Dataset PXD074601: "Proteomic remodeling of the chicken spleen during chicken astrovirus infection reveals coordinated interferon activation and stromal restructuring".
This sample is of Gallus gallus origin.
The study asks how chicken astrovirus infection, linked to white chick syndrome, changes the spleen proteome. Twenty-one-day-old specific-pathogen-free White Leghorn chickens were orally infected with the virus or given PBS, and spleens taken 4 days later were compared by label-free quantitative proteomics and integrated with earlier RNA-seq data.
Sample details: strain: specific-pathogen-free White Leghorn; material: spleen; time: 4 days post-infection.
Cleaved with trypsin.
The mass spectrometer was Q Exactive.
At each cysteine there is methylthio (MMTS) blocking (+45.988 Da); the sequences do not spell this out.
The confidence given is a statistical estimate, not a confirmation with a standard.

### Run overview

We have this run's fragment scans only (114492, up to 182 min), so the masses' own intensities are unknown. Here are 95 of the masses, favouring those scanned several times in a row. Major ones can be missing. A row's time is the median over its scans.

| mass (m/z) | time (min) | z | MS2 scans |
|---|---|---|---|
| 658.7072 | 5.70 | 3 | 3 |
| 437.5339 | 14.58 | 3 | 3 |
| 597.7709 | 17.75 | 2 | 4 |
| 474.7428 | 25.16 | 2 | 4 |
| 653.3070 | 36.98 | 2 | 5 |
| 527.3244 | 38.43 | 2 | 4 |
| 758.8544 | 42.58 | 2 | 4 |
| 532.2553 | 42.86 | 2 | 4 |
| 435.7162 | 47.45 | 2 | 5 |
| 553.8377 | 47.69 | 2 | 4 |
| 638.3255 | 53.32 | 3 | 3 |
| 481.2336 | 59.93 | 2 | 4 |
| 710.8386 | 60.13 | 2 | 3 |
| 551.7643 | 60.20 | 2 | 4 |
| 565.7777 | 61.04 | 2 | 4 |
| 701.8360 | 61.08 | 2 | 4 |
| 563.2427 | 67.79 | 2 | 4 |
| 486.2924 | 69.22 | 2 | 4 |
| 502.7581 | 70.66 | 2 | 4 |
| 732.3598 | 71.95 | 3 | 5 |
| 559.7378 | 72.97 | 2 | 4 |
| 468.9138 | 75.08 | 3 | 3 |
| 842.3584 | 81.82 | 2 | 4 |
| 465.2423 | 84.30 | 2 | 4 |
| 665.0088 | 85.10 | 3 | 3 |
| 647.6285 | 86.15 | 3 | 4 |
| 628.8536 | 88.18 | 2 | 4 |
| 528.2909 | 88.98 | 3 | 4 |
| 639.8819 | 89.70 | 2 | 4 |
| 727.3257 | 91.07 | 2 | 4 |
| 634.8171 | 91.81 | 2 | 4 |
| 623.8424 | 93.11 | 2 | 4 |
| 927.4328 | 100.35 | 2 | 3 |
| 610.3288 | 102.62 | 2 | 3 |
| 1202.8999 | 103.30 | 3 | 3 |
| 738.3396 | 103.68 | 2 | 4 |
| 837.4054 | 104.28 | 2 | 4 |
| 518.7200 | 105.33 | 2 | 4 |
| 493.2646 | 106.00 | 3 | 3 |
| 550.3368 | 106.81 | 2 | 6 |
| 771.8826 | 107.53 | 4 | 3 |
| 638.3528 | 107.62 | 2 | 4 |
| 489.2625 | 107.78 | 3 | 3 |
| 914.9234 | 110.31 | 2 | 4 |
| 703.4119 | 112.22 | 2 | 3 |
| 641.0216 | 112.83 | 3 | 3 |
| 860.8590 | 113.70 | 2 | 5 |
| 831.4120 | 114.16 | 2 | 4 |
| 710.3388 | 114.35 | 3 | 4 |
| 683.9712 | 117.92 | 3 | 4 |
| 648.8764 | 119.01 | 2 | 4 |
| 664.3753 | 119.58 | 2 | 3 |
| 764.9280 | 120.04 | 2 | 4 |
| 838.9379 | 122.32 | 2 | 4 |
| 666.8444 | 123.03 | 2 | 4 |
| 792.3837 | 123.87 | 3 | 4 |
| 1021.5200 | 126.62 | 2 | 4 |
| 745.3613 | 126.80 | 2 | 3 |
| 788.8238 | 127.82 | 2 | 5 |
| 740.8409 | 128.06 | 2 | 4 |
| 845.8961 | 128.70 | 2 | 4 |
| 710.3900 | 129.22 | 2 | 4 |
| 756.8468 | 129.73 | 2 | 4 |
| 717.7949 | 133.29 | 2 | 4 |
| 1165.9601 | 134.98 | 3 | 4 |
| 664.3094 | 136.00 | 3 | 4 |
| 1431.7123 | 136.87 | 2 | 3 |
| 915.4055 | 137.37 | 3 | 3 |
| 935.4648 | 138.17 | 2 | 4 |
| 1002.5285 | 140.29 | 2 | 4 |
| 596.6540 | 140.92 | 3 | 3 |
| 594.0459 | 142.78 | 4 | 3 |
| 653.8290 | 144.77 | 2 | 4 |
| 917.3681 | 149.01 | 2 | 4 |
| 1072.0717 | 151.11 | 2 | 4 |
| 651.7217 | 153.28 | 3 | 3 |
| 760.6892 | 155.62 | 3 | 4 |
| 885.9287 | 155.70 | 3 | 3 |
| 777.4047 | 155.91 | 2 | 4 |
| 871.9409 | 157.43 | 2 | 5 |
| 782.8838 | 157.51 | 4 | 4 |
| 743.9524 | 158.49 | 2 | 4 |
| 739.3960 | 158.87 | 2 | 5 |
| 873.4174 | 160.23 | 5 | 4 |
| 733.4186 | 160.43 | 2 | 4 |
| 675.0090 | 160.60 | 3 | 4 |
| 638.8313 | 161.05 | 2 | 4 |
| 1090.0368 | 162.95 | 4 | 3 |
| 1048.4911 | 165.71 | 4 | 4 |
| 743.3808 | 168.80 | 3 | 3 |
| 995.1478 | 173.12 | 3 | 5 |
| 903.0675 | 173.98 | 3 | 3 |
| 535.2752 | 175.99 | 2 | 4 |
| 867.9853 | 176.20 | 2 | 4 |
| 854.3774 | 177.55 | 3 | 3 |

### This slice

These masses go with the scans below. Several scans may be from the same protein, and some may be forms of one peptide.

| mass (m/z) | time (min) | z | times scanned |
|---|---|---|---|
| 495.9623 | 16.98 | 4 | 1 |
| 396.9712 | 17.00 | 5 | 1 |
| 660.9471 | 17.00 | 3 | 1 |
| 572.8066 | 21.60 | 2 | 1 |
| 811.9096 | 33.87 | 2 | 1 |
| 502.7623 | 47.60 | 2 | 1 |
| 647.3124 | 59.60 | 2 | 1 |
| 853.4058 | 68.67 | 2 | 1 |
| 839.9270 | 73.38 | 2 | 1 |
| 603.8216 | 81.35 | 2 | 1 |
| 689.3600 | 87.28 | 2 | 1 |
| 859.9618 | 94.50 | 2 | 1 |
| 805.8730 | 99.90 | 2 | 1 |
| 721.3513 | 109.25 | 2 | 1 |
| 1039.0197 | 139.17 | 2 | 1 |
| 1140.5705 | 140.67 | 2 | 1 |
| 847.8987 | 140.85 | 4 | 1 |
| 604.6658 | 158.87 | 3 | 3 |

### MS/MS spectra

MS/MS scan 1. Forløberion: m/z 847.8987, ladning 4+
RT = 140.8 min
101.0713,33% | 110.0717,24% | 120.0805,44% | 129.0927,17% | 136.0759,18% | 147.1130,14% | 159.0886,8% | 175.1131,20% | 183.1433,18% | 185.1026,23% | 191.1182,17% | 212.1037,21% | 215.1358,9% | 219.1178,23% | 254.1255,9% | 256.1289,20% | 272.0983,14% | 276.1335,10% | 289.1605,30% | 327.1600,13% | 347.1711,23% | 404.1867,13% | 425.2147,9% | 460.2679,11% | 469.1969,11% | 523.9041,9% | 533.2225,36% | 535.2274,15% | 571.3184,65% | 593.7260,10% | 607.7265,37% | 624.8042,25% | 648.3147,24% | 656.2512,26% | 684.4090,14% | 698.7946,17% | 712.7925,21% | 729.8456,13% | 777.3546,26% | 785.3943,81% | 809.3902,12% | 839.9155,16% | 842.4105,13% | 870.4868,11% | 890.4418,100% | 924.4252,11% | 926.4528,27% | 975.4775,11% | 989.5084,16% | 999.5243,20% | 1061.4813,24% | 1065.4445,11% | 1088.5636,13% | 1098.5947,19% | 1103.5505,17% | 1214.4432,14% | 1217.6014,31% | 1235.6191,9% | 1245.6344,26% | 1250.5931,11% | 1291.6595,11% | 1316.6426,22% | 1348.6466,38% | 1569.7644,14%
Sequence: HSTVHMDEQCPLLAPNPGVAAIHDYADWVR
Probability correct: 99%
Close rivals: none
Source protein: Nuclear pore complex protein Nup98-Nup96 (NUP98, A0A8V0XI70)
Explained peaks: 460.2679: y3, 809.3902: y6, 924.4252: y7, 1061.4813: y8, 1316.6426: y11, 785.3943: y14(2+), 842.4105: y15(2+), 926.4528: y17(2+), 1348.6466: y24(2+), 425.2147: b4, 469.1969: b8(2+), 1065.4445: b9, 533.2225: b9(2+), 1214.4432: b10, 607.7265: b10(2+), 656.2512: b11(2+), 712.7925: b12(2+), 1217.6014: y22-18(2+), 101.0713: Imm-Q, 110.0717: Imm-H, 136.0759: Imm-Y

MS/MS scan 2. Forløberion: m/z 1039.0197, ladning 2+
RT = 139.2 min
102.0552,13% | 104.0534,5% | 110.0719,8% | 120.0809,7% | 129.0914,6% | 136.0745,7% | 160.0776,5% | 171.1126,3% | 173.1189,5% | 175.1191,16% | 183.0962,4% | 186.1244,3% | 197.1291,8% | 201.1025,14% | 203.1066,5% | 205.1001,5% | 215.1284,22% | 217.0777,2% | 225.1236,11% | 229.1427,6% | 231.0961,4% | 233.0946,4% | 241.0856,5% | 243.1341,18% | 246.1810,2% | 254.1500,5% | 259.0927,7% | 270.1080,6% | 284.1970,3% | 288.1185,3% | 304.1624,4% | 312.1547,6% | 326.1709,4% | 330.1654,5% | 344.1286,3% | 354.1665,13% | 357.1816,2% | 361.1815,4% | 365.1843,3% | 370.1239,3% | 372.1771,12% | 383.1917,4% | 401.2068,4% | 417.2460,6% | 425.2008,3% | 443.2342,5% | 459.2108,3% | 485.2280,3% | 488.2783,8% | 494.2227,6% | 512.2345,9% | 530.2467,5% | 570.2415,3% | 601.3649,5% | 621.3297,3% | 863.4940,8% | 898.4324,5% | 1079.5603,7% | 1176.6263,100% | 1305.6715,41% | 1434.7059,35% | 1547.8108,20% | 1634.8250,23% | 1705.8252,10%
Sequence: ELEASLEEPSEYVLALER
Probability correct: 99%
Close rivals: none
Source protein: Nuclear pore complex protein Nup98-Nup96 (NUP98, A0A8V0XI70)
Explained peaks: 175.1191: y1, 304.1624: y2, 417.2460: y3, 488.2783: y4, 601.3649: y5, 863.4940: y7, 1079.5603: y9, 1176.6263: y10, 1305.6715: y11, 1434.7059: y12, 1547.8108: y13, 1634.8250: y14, 243.1341: b2, 372.1771: b3, 530.2467: b5, 225.1236: b2-18, 354.1665: b3-18, 425.2008: b4-18, 512.2345: b5-18, 102.0552: a1, 231.0961: internal-EE-28, 259.0927: internal-EE, 270.1080: internal-EAS-18, 284.1970: internal-VLA, 288.1185: internal-EAS, 312.1547: internal-SLE-18, 330.1654: internal-SLE, 459.2108: internal-SLEE, 136.0745: Imm-Y

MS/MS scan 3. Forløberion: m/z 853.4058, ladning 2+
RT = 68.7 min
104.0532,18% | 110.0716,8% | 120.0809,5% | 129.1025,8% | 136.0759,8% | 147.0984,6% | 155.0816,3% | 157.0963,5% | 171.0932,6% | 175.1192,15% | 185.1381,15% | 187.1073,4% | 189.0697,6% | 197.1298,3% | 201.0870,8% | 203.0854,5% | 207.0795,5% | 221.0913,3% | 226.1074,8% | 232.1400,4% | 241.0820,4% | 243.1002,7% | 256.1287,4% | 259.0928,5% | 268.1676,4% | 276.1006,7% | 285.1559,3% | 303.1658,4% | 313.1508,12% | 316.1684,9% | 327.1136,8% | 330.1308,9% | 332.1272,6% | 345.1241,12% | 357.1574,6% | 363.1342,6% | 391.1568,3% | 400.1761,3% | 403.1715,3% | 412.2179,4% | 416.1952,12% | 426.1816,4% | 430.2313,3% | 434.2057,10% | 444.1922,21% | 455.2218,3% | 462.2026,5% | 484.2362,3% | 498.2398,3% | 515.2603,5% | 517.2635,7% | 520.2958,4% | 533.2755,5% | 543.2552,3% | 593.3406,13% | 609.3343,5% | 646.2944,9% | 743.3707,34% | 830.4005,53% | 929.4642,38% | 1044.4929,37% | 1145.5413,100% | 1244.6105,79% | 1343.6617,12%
Sequence: MGSSVVTDVSPEEVNR
Probability correct: 99%
Close rivals: none
Source protein: Structural maintenance of chromosomes protein (SMC4, Q8AWB9)
Explained peaks: 175.1192: y1, 517.2635: y4, 743.3707: y6, 830.4005: y7, 929.4642: y8, 1044.4929: y9, 1145.5413: y10, 1244.6105: y11, 1343.6617: y12, 189.0697: b2, 276.1006: b3, 363.1342: b4, 462.2026: b5, 345.1241: b4-18, 444.1922: b5-18, 543.2552: b6-18, 434.2057: a5, 187.1073: internal-SV, 241.0820: internal-EE-18, 259.0928: internal-EE, 104.0532: Imm-M

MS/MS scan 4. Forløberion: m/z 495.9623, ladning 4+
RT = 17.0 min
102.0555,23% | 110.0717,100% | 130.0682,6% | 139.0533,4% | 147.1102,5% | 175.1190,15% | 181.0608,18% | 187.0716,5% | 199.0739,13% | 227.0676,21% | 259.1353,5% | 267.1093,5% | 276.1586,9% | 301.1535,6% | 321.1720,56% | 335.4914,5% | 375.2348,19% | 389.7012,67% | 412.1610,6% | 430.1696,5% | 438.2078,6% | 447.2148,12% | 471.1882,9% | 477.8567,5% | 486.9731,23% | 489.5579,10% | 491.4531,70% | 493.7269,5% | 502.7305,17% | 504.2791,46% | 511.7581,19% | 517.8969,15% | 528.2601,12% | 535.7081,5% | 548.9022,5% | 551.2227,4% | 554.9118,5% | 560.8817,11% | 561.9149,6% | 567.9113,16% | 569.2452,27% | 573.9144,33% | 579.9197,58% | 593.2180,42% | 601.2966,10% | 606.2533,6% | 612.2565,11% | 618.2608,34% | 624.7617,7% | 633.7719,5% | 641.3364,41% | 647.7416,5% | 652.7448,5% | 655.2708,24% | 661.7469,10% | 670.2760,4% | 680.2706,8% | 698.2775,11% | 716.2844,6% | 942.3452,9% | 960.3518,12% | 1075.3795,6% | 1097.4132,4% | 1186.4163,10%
Sequence: QDGEREEDEDHHEVTR
Probability correct: 99%
Close rivals: none
Source protein: Nuclear pore complex protein Nup98-Nup96 (NUP98, A0A8V0XI70)
Explained peaks: 175.1190: y1, 375.2348: y3, 504.2791: y4, 641.3364: y5, 321.1720: y5(2+), 389.7012: y6(2+), 447.2148: y7(2+), 569.2452: y9(2+), 633.7719: y10(2+), 517.8969: y12(3+), 579.9197: y14(3+), 618.2608: y15(3+), 438.2078: y7-18(2+), 502.7305: y8-18(2+), 624.7617: y10-18(2+), 227.0676: b2-17, 698.2775: b6-17, 942.3452: b8-17, 471.1882: b8-18(2+), 535.7081: b9-18(2+), 1186.4163: b10-17, 593.2180: b10-18(2+), 661.7469: b11-18(2+), 187.0716: internal-GE, 267.1093: internal-HE, 102.0555: Imm-E, 110.0717: Imm-H

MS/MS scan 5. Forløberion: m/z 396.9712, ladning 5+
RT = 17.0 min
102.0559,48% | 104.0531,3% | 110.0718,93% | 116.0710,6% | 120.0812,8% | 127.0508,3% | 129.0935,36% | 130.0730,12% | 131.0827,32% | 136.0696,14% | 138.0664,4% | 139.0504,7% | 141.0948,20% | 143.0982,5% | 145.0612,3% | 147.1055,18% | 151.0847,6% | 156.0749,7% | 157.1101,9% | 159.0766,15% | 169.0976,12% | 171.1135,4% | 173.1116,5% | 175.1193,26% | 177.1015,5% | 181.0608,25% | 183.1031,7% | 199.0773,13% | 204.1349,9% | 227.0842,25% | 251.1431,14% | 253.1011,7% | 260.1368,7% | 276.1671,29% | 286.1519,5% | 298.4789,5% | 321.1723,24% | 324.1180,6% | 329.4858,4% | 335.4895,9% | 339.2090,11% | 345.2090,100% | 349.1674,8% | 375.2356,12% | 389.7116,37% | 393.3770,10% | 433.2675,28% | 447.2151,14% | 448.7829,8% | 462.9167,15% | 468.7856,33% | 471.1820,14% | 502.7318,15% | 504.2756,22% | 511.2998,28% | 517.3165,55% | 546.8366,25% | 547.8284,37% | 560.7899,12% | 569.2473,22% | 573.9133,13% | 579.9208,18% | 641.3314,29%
Same neutral mass as scan 4, in a different charge state and at about the same time. Shared peaks include that scan's y1, y3, y4, y5, y5(2+), y7(2+), y9(2+) and y14(3+).
Sequence: QDGEREEDEDHHEVTR
Probability correct: 99%
Close rivals: none
Source protein: Nuclear pore complex protein Nup98-Nup96 (NUP98, A0A8V0XI70)
Explained peaks: 175.1193: y1, 276.1671: y2, 375.2356: y3, 504.2756: y4, 641.3314: y5, 321.1723: y5(2+), 260.1368: y6(3+), 447.2151: y7(2+), 298.4789: y7(3+), 569.2473: y9(2+), 579.9208: y14(3+), 157.1101: y1-18, 130.0730: y2-17(2+), 502.7318: y8-18(2+), 471.1820: b8-18(2+), 102.0559: Imm-E, 110.0718: Imm-H

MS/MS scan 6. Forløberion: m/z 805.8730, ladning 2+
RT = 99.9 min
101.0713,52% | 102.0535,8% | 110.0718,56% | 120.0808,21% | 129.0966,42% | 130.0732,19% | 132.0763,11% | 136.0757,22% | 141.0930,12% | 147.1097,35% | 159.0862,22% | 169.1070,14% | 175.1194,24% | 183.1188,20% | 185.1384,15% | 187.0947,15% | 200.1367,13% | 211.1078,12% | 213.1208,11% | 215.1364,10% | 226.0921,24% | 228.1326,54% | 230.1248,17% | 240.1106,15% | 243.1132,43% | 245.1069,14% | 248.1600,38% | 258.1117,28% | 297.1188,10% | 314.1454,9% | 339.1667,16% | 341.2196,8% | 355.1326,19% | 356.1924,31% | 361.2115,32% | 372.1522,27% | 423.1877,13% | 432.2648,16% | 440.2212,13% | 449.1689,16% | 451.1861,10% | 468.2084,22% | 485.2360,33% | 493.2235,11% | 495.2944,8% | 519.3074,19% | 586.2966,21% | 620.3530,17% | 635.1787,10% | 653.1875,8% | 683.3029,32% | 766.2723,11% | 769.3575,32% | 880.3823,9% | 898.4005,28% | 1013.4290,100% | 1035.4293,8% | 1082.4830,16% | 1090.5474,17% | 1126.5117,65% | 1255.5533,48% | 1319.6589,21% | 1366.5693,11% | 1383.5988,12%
Sequence: INQEIDECTSAITK
Probability correct: 99%
Close rivals: none
Source protein: Structural maintenance of chromosomes protein (SMC4, Q8AWB9)
Explained peaks: 248.1600: y2, 519.3074: y5, 769.3575: y7, 898.4005: y8, 1013.4290: y9, 1126.5117: y10, 1255.5533: y11, 1383.5988: y12, 228.1326: b2, 356.1924: b3, 485.2360: b4, 880.3823: y8-18, 683.3029: y12-18(2+), 211.1078: b2-17, 339.1667: b3-17, 468.2084: b4-17, 200.1367: a2, 372.1522: internal-NQE, 101.0713: Imm-Q, 102.0535: Imm-E

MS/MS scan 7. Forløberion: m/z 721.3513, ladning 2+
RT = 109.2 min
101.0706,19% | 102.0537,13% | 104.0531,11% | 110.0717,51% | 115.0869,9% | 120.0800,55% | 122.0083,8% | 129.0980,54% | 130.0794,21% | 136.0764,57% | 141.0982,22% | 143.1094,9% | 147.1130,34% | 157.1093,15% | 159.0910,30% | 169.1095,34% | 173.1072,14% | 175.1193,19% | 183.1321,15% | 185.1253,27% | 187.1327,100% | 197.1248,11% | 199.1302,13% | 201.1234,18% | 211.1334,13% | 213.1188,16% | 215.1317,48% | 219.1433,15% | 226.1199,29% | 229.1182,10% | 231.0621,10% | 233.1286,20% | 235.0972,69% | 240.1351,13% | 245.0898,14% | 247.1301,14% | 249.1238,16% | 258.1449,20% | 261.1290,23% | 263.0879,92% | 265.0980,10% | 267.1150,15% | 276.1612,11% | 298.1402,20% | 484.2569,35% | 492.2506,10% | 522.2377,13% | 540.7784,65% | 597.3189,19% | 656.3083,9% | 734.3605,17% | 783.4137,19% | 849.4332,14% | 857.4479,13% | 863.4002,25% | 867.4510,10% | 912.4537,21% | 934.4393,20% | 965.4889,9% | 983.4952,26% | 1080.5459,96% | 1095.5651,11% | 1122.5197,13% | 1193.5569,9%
Sequence: LCVPAEWIHEAK
Probability correct: 98%
Close rivals: none
Source protein: Nuclear pore complex protein Nup98-Nup96 (NUP98, A0A8V0XI70)
Explained peaks: 147.1130: y1, 783.4137: y6, 912.4537: y7, 983.4952: y8, 492.2506: y8(2+), 1080.5459: y9, 540.7784: y9(2+), 263.0879: b2, 201.1234: y2-17, 965.4889: y8-18, 298.1402: internal-PAE, 734.3605: internal-PAEWIH, 102.0537: Imm-E, 110.0717: Imm-H, 159.0910: Imm-W

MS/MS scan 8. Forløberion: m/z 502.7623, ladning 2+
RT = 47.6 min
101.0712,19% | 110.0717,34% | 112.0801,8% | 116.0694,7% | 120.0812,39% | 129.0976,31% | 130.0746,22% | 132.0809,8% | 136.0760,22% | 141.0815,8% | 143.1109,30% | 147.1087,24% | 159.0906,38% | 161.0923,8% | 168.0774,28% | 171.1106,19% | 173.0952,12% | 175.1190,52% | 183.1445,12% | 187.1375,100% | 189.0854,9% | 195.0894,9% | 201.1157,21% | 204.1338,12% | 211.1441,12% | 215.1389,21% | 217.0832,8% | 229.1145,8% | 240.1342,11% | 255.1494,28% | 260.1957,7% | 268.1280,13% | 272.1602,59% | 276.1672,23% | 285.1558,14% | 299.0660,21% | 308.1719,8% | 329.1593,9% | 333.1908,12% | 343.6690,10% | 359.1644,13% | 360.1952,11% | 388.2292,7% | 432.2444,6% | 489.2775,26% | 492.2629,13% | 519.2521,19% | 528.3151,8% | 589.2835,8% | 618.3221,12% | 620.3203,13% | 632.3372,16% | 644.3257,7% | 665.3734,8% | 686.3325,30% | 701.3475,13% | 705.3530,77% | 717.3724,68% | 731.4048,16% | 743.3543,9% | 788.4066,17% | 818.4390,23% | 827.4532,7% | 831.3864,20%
Sequence: WLSETAAAR
Probability correct: 99%
Close rivals: none
Source protein: Nuclear pore complex protein Nup98-Nup96 (NUP98, A0A8V0XI70)
Explained peaks: 175.1190: y1, 388.2292: y4, 489.2775: y5, 618.3221: y6, 705.3530: y7, 818.4390: y8, 159.0906: Imm-W

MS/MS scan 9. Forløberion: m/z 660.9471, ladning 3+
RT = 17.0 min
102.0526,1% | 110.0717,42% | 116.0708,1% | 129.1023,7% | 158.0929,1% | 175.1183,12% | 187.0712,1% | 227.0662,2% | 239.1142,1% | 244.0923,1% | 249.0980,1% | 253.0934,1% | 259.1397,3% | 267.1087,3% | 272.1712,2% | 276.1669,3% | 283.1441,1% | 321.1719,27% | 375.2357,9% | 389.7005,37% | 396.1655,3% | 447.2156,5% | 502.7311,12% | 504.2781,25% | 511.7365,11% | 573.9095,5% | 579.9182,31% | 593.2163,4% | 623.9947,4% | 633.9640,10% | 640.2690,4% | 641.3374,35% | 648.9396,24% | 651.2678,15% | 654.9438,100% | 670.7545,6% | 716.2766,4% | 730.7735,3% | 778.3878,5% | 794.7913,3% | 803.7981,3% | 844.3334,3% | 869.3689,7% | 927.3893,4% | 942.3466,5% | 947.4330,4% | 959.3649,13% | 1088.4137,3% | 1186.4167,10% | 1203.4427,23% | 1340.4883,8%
The same neutral mass as scan 5, in a different charge state and at about the same time. The peaks in common include scan 5's y1, y2, y3, y4, y5, y5(2+), y7(2+) and y14(3+).
Sequence: QDGEREEDEDHHEVTR
Probability correct: 99%
Close rivals: none
Source protein: Nuclear pore complex protein Nup98-Nup96 (NUP98, A0A8V0XI70)
Explained peaks: 175.1183: y1, 276.1669: y2, 375.2357: y3, 504.2781: y4, 641.3374: y5, 321.1719: y5(2+), 778.3878: y6, 389.7005: y6(2+), 447.2156: y7(2+), 511.7365: y8(2+), 869.3689: y14(2+), 579.9182: y14(3+), 244.0923: b2, 844.3334: b7, 959.3649: b8, 1088.4137: b9, 1203.4427: b10, 1340.4883: b11, 670.7545: b11(2+), 803.7981: b13(2+), 158.0929: y1-17, 259.1397: y2-17, 502.7311: y8-18(2+), 227.0662: b2-17, 942.3466: b8-17, 1186.4167: b10-17, 593.2163: b10-18(2+), 730.7735: b12-17(2+), 794.7913: b13-18(2+), 654.9438: parent-18(3+), 187.0712: internal-GE, 239.1142: internal-HE-28, 249.0980: internal-HE-18, 253.0934: internal-DH, 267.1087: internal-HE, 110.0717: Imm-H

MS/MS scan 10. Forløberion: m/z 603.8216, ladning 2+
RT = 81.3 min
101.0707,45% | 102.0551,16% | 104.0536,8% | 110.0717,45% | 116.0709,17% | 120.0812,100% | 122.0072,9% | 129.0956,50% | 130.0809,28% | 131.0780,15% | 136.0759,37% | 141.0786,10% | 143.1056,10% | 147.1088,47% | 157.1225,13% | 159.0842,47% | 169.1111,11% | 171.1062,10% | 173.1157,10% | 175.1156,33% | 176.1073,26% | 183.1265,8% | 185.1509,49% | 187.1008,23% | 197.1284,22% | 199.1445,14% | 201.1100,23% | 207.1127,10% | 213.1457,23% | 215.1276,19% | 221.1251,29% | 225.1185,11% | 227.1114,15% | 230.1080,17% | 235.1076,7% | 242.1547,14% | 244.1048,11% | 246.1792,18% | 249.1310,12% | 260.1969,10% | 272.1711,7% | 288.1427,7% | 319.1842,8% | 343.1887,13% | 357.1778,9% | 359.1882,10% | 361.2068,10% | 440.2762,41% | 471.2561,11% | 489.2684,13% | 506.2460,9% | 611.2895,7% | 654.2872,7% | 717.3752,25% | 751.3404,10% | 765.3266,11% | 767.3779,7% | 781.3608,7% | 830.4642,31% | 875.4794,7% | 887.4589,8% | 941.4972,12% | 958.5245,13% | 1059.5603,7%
Sequence: FTQLDLQDVK
Probability correct: 99%
Close rivals: none
Source protein: Structural maintenance of chromosomes protein (SMC4, Q8AWB9)
Explained peaks: 246.1792: y2, 361.2068: y3, 489.2684: y4, 717.3752: y6, 359.1882: y6(2+), 830.4642: y7, 958.5245: y8, 1059.5603: y9, 471.2561: y4-18, 941.4972: y8-17, 221.1251: a2, 357.1778: internal-QLD, 101.0707: Imm-Q, 120.0812: Imm-F

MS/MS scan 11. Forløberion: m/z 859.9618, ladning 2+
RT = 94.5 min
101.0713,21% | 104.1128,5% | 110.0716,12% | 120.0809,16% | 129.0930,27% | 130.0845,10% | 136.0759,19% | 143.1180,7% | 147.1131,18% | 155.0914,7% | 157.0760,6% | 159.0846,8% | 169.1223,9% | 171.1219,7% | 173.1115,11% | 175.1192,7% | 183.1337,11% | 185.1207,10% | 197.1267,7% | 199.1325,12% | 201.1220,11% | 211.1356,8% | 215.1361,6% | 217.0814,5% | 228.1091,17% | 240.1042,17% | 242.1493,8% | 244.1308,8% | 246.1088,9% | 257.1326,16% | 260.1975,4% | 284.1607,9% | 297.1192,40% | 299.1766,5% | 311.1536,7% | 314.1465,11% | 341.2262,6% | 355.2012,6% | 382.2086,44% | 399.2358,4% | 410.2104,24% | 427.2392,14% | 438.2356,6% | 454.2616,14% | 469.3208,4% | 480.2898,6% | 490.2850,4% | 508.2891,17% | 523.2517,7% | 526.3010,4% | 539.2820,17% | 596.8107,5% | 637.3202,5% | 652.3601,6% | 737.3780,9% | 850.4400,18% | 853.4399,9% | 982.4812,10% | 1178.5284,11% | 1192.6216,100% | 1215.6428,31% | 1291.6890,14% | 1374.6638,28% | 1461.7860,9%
Sequence: QQGLVPLENSITYQK picked at isotope +1
Probability correct: 99%
Close rivals: none
Source protein: Nuclear pore complex protein Nup98-Nup96 (NUP98, A0A8V0XI70)
Explained peaks: 147.1131: y1, 438.2356: y3, 539.2820: y4, 652.3601: y5, 853.4399: y7, 982.4812: y8, 1192.6216: y10, 596.8107: y10(2+), 1291.6890: y11, 1461.7860: y13, 314.1465: b3, 526.3010: b5, 130.0845: y1-17, 297.1192: b3-17, 410.2104: b4-17, 508.2891: b5-18, 101.0713: a1, 197.1267: internal-VP, 201.1220: internal-SI, 136.0759: Imm-Y

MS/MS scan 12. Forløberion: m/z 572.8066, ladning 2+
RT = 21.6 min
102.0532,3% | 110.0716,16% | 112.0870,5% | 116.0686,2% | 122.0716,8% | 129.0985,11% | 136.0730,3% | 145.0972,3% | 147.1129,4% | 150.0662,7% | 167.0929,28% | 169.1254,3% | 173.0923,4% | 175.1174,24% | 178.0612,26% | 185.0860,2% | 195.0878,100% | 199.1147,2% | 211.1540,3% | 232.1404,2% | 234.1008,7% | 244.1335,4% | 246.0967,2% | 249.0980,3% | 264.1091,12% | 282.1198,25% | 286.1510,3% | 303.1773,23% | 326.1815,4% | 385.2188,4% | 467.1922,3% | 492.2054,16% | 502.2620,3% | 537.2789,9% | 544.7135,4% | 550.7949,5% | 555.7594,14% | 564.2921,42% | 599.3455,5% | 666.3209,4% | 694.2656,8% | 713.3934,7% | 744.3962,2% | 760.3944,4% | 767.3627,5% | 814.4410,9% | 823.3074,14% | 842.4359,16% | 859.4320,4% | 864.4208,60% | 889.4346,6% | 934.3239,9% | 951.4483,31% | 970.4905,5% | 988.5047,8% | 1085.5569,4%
Sequence: RVETLNEQR
Probability correct: 99%
Close rivals: none
Source protein: Structural maintenance of chromosomes protein (SMC4, Q8AWB9)
Explained peaks: 175.1174: y1, 303.1773: y2, 760.3944: y6, 889.4346: y7, 988.5047: y8, 385.2188: b3, 599.3455: b5, 713.3934: b6, 842.4359: b7, 970.4905: b8, 286.1510: y2-17, 814.4410: a7, 564.2921: parent-17(2+), 112.0870: Imm-R-17

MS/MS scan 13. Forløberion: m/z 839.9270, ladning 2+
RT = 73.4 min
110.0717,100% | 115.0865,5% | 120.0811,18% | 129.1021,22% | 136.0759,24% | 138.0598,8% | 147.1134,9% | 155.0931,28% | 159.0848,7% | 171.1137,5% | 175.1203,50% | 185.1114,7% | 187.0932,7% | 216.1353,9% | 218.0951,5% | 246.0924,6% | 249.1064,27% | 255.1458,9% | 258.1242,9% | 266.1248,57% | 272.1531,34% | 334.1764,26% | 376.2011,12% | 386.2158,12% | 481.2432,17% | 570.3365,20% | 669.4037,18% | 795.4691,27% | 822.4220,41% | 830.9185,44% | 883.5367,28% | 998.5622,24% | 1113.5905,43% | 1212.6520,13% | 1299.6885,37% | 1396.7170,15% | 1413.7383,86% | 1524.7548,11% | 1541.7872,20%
Sequence: HQNSVDDTIVALNPR
Probability correct: 99%
Close rivals: none
Source protein: Nuclear pore complex protein Nup98-Nup96 (NUP98, A0A8V0XI70)
Explained peaks: 175.1203: y1, 386.2158: y3, 570.3365: y5, 669.4037: y6, 883.5367: y8, 998.5622: y9, 1113.5905: y10, 1212.6520: y11, 1299.6885: y12, 1413.7383: y13, 1541.7872: y14, 266.1248: b2, 255.1458: y2-17, 1396.7170: y13-17, 1524.7548: y14-17, 830.9185: parent-18(2+), 171.1137: internal-VA, 110.0717: Imm-H

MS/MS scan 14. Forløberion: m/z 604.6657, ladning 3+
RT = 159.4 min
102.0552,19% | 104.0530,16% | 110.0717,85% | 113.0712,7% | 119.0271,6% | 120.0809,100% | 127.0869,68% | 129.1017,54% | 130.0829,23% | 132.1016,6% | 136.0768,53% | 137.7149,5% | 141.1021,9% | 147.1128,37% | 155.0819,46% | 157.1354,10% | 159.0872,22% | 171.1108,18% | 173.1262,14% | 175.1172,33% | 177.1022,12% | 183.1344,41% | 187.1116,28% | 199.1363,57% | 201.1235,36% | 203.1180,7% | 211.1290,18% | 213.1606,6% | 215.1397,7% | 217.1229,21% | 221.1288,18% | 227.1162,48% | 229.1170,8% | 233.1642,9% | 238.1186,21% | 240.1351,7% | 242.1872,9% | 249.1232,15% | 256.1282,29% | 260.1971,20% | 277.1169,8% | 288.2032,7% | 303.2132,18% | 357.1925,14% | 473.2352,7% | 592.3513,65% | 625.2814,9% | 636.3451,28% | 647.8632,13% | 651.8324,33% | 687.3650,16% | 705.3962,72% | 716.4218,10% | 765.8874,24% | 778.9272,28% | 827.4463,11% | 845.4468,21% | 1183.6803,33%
Sequence: GPTFPEPLKEVEDLLK
Probability correct: 99%
Close rivals: none
Source protein: Uroporphyrinogen decarboxylase (UROD, A0A8V1AC82)
Explained peaks: 147.1128: y1, 260.1971: y2, 716.4218: y6, 845.4468: y7, 1183.6803: y10, 592.3513: y10(2+), 705.3962: y12(2+), 778.9272: y13(2+), 155.0819: b2, 256.1282: b3, 129.1017: y1-18, 242.1872: y2-18, 827.4463: y7-18, 647.8632: y11-18(2+), 238.1186: b3-18, 127.0869: a2, 102.0552: Imm-E, 120.0809: Imm-F

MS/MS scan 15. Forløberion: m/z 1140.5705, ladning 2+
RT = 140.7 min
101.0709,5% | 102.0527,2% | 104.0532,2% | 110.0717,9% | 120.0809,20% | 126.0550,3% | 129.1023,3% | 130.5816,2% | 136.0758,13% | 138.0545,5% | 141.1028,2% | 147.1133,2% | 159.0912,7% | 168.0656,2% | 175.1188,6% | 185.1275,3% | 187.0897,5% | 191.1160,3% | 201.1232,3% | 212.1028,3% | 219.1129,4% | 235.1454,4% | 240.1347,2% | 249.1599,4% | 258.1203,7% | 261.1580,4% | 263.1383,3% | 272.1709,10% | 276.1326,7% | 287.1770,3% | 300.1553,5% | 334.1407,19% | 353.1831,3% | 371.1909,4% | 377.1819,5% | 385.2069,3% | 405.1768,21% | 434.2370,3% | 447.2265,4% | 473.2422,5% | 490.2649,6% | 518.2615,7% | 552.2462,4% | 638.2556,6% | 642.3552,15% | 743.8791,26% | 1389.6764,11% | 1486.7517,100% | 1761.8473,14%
Sequence: FADAIFQPPSTALYDLQEPR picked at isotope +1
Probability correct: 90%
Close rivals: none
Source protein: Nuclear pore complex protein Nup98-Nup96 (NUP98, A0A8V0XI70)
Explained peaks: 175.1188: y1, 272.1709: y2, 642.3552: y5, 1486.7517: y13, 743.8791: y13(2+), 219.1129: b2, 334.1407: b3, 405.1768: b4, 518.2615: b5, 191.1160: a2, 377.1819: a4, 490.2649: a5, 185.1275: internal-AI, 261.1580: internal-IF, 276.1326: internal-FQ, 300.1553: internal-DAI, 353.1831: internal-LQE-18, 371.1909: internal-LQE, 447.2265: internal-DAIF, 101.0709: Imm-Q, 120.0809: Imm-F, 136.0758: Imm-Y

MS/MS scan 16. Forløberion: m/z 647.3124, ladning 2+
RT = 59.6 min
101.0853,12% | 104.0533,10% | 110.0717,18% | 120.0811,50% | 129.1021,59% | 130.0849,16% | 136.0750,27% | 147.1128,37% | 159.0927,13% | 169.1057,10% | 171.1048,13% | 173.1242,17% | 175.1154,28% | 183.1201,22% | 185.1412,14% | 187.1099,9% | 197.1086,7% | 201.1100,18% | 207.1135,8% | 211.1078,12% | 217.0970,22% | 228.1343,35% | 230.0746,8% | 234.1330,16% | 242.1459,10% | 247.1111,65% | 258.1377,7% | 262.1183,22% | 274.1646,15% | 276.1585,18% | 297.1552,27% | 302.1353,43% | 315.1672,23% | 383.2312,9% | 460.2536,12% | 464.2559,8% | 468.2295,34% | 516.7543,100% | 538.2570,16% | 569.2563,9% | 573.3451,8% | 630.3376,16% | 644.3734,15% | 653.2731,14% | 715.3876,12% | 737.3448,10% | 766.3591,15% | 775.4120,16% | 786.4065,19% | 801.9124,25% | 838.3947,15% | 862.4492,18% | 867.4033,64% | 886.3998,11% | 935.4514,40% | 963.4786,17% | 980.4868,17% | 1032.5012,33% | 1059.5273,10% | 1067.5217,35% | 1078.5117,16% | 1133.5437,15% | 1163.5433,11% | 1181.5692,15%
Sequence: FNPPTGTDSMVK
Probability correct: 99%
Close rivals: none
Source protein: Nuclear pore complex protein Nup98-Nup96 (NUP98, A0A8V0XI70)
Explained peaks: 147.1128: y1, 464.2559: y4, 737.3448: y7, 838.3947: y8, 935.4514: y9, 468.2295: y9(2+), 1032.5012: y10, 516.7543: y10(2+), 262.1183: b2, 129.1021: y1-18, 130.0849: y1-17, 569.2563: internal-PPTGTD, 104.0533: Imm-M, 120.0811: Imm-F

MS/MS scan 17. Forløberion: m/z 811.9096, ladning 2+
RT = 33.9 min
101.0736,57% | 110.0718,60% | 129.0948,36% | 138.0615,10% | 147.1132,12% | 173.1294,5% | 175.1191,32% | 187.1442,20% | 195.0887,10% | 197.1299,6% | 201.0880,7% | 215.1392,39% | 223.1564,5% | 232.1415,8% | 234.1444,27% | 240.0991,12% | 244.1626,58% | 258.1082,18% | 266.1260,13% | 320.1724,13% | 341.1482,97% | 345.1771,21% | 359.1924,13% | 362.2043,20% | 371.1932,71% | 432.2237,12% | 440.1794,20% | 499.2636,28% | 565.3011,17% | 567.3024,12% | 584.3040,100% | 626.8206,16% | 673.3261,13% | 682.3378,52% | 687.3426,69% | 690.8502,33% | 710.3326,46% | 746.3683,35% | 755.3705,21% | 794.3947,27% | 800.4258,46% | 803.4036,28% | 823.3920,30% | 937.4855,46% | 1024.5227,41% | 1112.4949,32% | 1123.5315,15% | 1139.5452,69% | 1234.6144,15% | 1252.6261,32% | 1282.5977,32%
Sequence: IEQIDSHISTHQSK
Probability correct: 99%
Close rivals: none
Source protein: Structural maintenance of chromosomes protein (SMC4, Q8AWB9)
Explained peaks: 147.1132: y1, 234.1444: y2, 362.2043: y3, 499.2636: y4, 687.3426: y6, 800.4258: y7, 937.4855: y8, 1024.5227: y9, 1139.5452: y10, 1252.6261: y11, 626.8206: y11(2+), 690.8502: y12(2+), 755.3705: y13(2+), 371.1932: b3, 823.3920: b7, 345.1771: y3-17, 1234.6144: y11-18, 682.3378: y12-17(2+), 746.3683: y13-18(2+), 215.1392: a2, 803.4036: parent-17(2+), 240.0991: internal-EQ-18, 258.1082: internal-EQ, 266.1260: internal-HQ, 110.0718: Imm-H

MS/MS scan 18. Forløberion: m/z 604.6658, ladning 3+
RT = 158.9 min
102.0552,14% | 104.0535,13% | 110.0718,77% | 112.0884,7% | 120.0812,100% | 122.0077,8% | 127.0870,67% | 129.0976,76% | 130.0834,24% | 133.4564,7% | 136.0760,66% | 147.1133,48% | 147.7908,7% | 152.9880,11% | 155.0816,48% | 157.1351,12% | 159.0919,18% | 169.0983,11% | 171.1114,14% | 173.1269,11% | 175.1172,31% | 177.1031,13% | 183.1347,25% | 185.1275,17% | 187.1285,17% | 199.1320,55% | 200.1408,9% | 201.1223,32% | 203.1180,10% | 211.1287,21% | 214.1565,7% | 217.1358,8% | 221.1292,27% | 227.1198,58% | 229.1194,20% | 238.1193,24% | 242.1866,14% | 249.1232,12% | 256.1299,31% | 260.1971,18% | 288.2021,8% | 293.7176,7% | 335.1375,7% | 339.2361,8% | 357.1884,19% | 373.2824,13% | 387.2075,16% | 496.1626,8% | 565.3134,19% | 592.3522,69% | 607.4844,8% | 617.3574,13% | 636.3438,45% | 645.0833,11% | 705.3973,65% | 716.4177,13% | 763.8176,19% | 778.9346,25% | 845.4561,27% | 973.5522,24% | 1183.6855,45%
The same precursor as scan 14. Recurring here: that scan's y1, y2, y6, y7, y10, y10(2+), y12(2+) and y13(2+).
Sequence: GPTFPEPLKEVEDLLK
Probability correct: 99%
Close rivals: none
Source protein: Uroporphyrinogen decarboxylase (UROD, A0A8V1AC82)
Explained peaks: 147.1133: y1, 260.1971: y2, 373.2824: y3, 617.3574: y5, 716.4177: y6, 845.4561: y7, 973.5522: y8, 1183.6855: y10, 592.3522: y10(2+), 705.3973: y12(2+), 778.9346: y13(2+), 155.0816: b2, 256.1299: b3, 242.1866: y2-18, 238.1193: b3-18, 127.0870: a2, 201.1223: internal-EV-28, 221.1292: internal-TF-28, 229.1194: internal-EV, 249.1232: internal-TF, 102.0552: Imm-E, 120.0812: Imm-F

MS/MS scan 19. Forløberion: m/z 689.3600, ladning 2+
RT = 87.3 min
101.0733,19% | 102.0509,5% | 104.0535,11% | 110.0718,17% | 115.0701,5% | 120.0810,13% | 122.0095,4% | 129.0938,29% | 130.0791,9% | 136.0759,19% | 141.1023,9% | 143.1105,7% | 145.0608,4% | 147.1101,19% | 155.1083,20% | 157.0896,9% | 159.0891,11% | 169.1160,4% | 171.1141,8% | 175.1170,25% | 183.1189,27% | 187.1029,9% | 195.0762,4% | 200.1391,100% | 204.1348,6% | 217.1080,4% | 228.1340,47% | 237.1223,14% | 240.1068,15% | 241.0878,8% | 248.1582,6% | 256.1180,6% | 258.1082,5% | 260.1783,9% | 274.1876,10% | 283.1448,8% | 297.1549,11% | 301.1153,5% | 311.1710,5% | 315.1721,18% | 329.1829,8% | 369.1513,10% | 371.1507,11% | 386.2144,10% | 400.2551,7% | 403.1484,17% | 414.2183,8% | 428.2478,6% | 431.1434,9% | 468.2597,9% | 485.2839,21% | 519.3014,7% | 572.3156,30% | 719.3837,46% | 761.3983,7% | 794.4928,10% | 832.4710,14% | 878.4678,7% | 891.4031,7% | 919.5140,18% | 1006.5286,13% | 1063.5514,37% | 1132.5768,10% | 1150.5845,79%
Sequence: NLSGSSLFSPVNR
Probability correct: 99%
Close rivals: none
Source protein: Nuclear pore complex protein Nup98-Nup96 (NUP98, A0A8V0XI70)
Explained peaks: 175.1170: y1, 485.2839: y4, 572.3156: y5, 719.3837: y6, 832.4710: y7, 1006.5286: y9, 1063.5514: y10, 1150.5845: y11, 228.1340: b2, 468.2597: y4-17, 1132.5768: y11-18, 297.1549: b3-18, 200.1391: a2, 145.0608: internal-SG, 311.1710: internal-PVN, 120.0810: Imm-F

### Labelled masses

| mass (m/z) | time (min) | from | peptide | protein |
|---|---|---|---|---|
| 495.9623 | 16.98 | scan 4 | QDGEREEDEDHHEVTR | NUP98 |
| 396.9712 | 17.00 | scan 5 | QDGEREEDEDHHEVTR | NUP98 |
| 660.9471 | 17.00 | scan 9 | QDGEREEDEDHHEVTR | NUP98 |
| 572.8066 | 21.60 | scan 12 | RVETLNEQR | SMC4 |
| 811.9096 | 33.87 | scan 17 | IEQIDSHISTHQSK | SMC4 |
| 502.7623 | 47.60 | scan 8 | WLSETAAAR | NUP98 |
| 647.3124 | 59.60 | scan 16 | FNPPTGTDSMVK | NUP98 |
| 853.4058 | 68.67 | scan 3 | MGSSVVTDVSPEEVNR | SMC4 |
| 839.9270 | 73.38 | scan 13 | HQNSVDDTIVALNPR | NUP98 |
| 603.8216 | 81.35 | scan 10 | FTQLDLQDVK | SMC4 |
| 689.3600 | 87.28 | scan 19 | NLSGSSLFSPVNR | NUP98 |
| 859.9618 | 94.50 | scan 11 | QQGLVPLENSITYQK picked at isotope +1 | NUP98 |
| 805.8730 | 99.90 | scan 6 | INQEIDECTSAITK | SMC4 |
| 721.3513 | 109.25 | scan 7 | LCVPAEWIHEAK | NUP98 |
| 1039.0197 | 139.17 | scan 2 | ELEASLEEPSEYVLALER | NUP98 |
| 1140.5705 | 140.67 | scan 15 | FADAIFQPPSTALYDLQEPR picked at isotope +1 | NUP98 |
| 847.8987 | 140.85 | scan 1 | HSTVHMDEQCPLLAPNPGVAAIHDYADWVR | NUP98 |
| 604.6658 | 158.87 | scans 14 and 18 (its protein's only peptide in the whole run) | GPTFPEPLKEVEDLLK | UROD (rests on one peptide) |

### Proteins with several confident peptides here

- Scans 1, 2, 4, 5, 7, 8, 9, 11, 13, 15, 16 and 19: 10 peptides of Nuclear pore complex protein Nup98-Nup96 (NUP98, A0A8V0XI70). These scans cover residues 164-175, 604-616, 646-661, 682-696, 1052-1071, 1111-1125, 1221-1250, 1282-1299, 1306-1314 and 1606-1617 of its 1814 residues.
- Scans 3, 6, 10, 12 and 17: 5 peptides of Structural maintenance of chromosomes protein (SMC4, Q8AWB9). These scans cover residues 244-252, 361-370, 734-749, 880-893 and 989-1002 of its 1274 residues.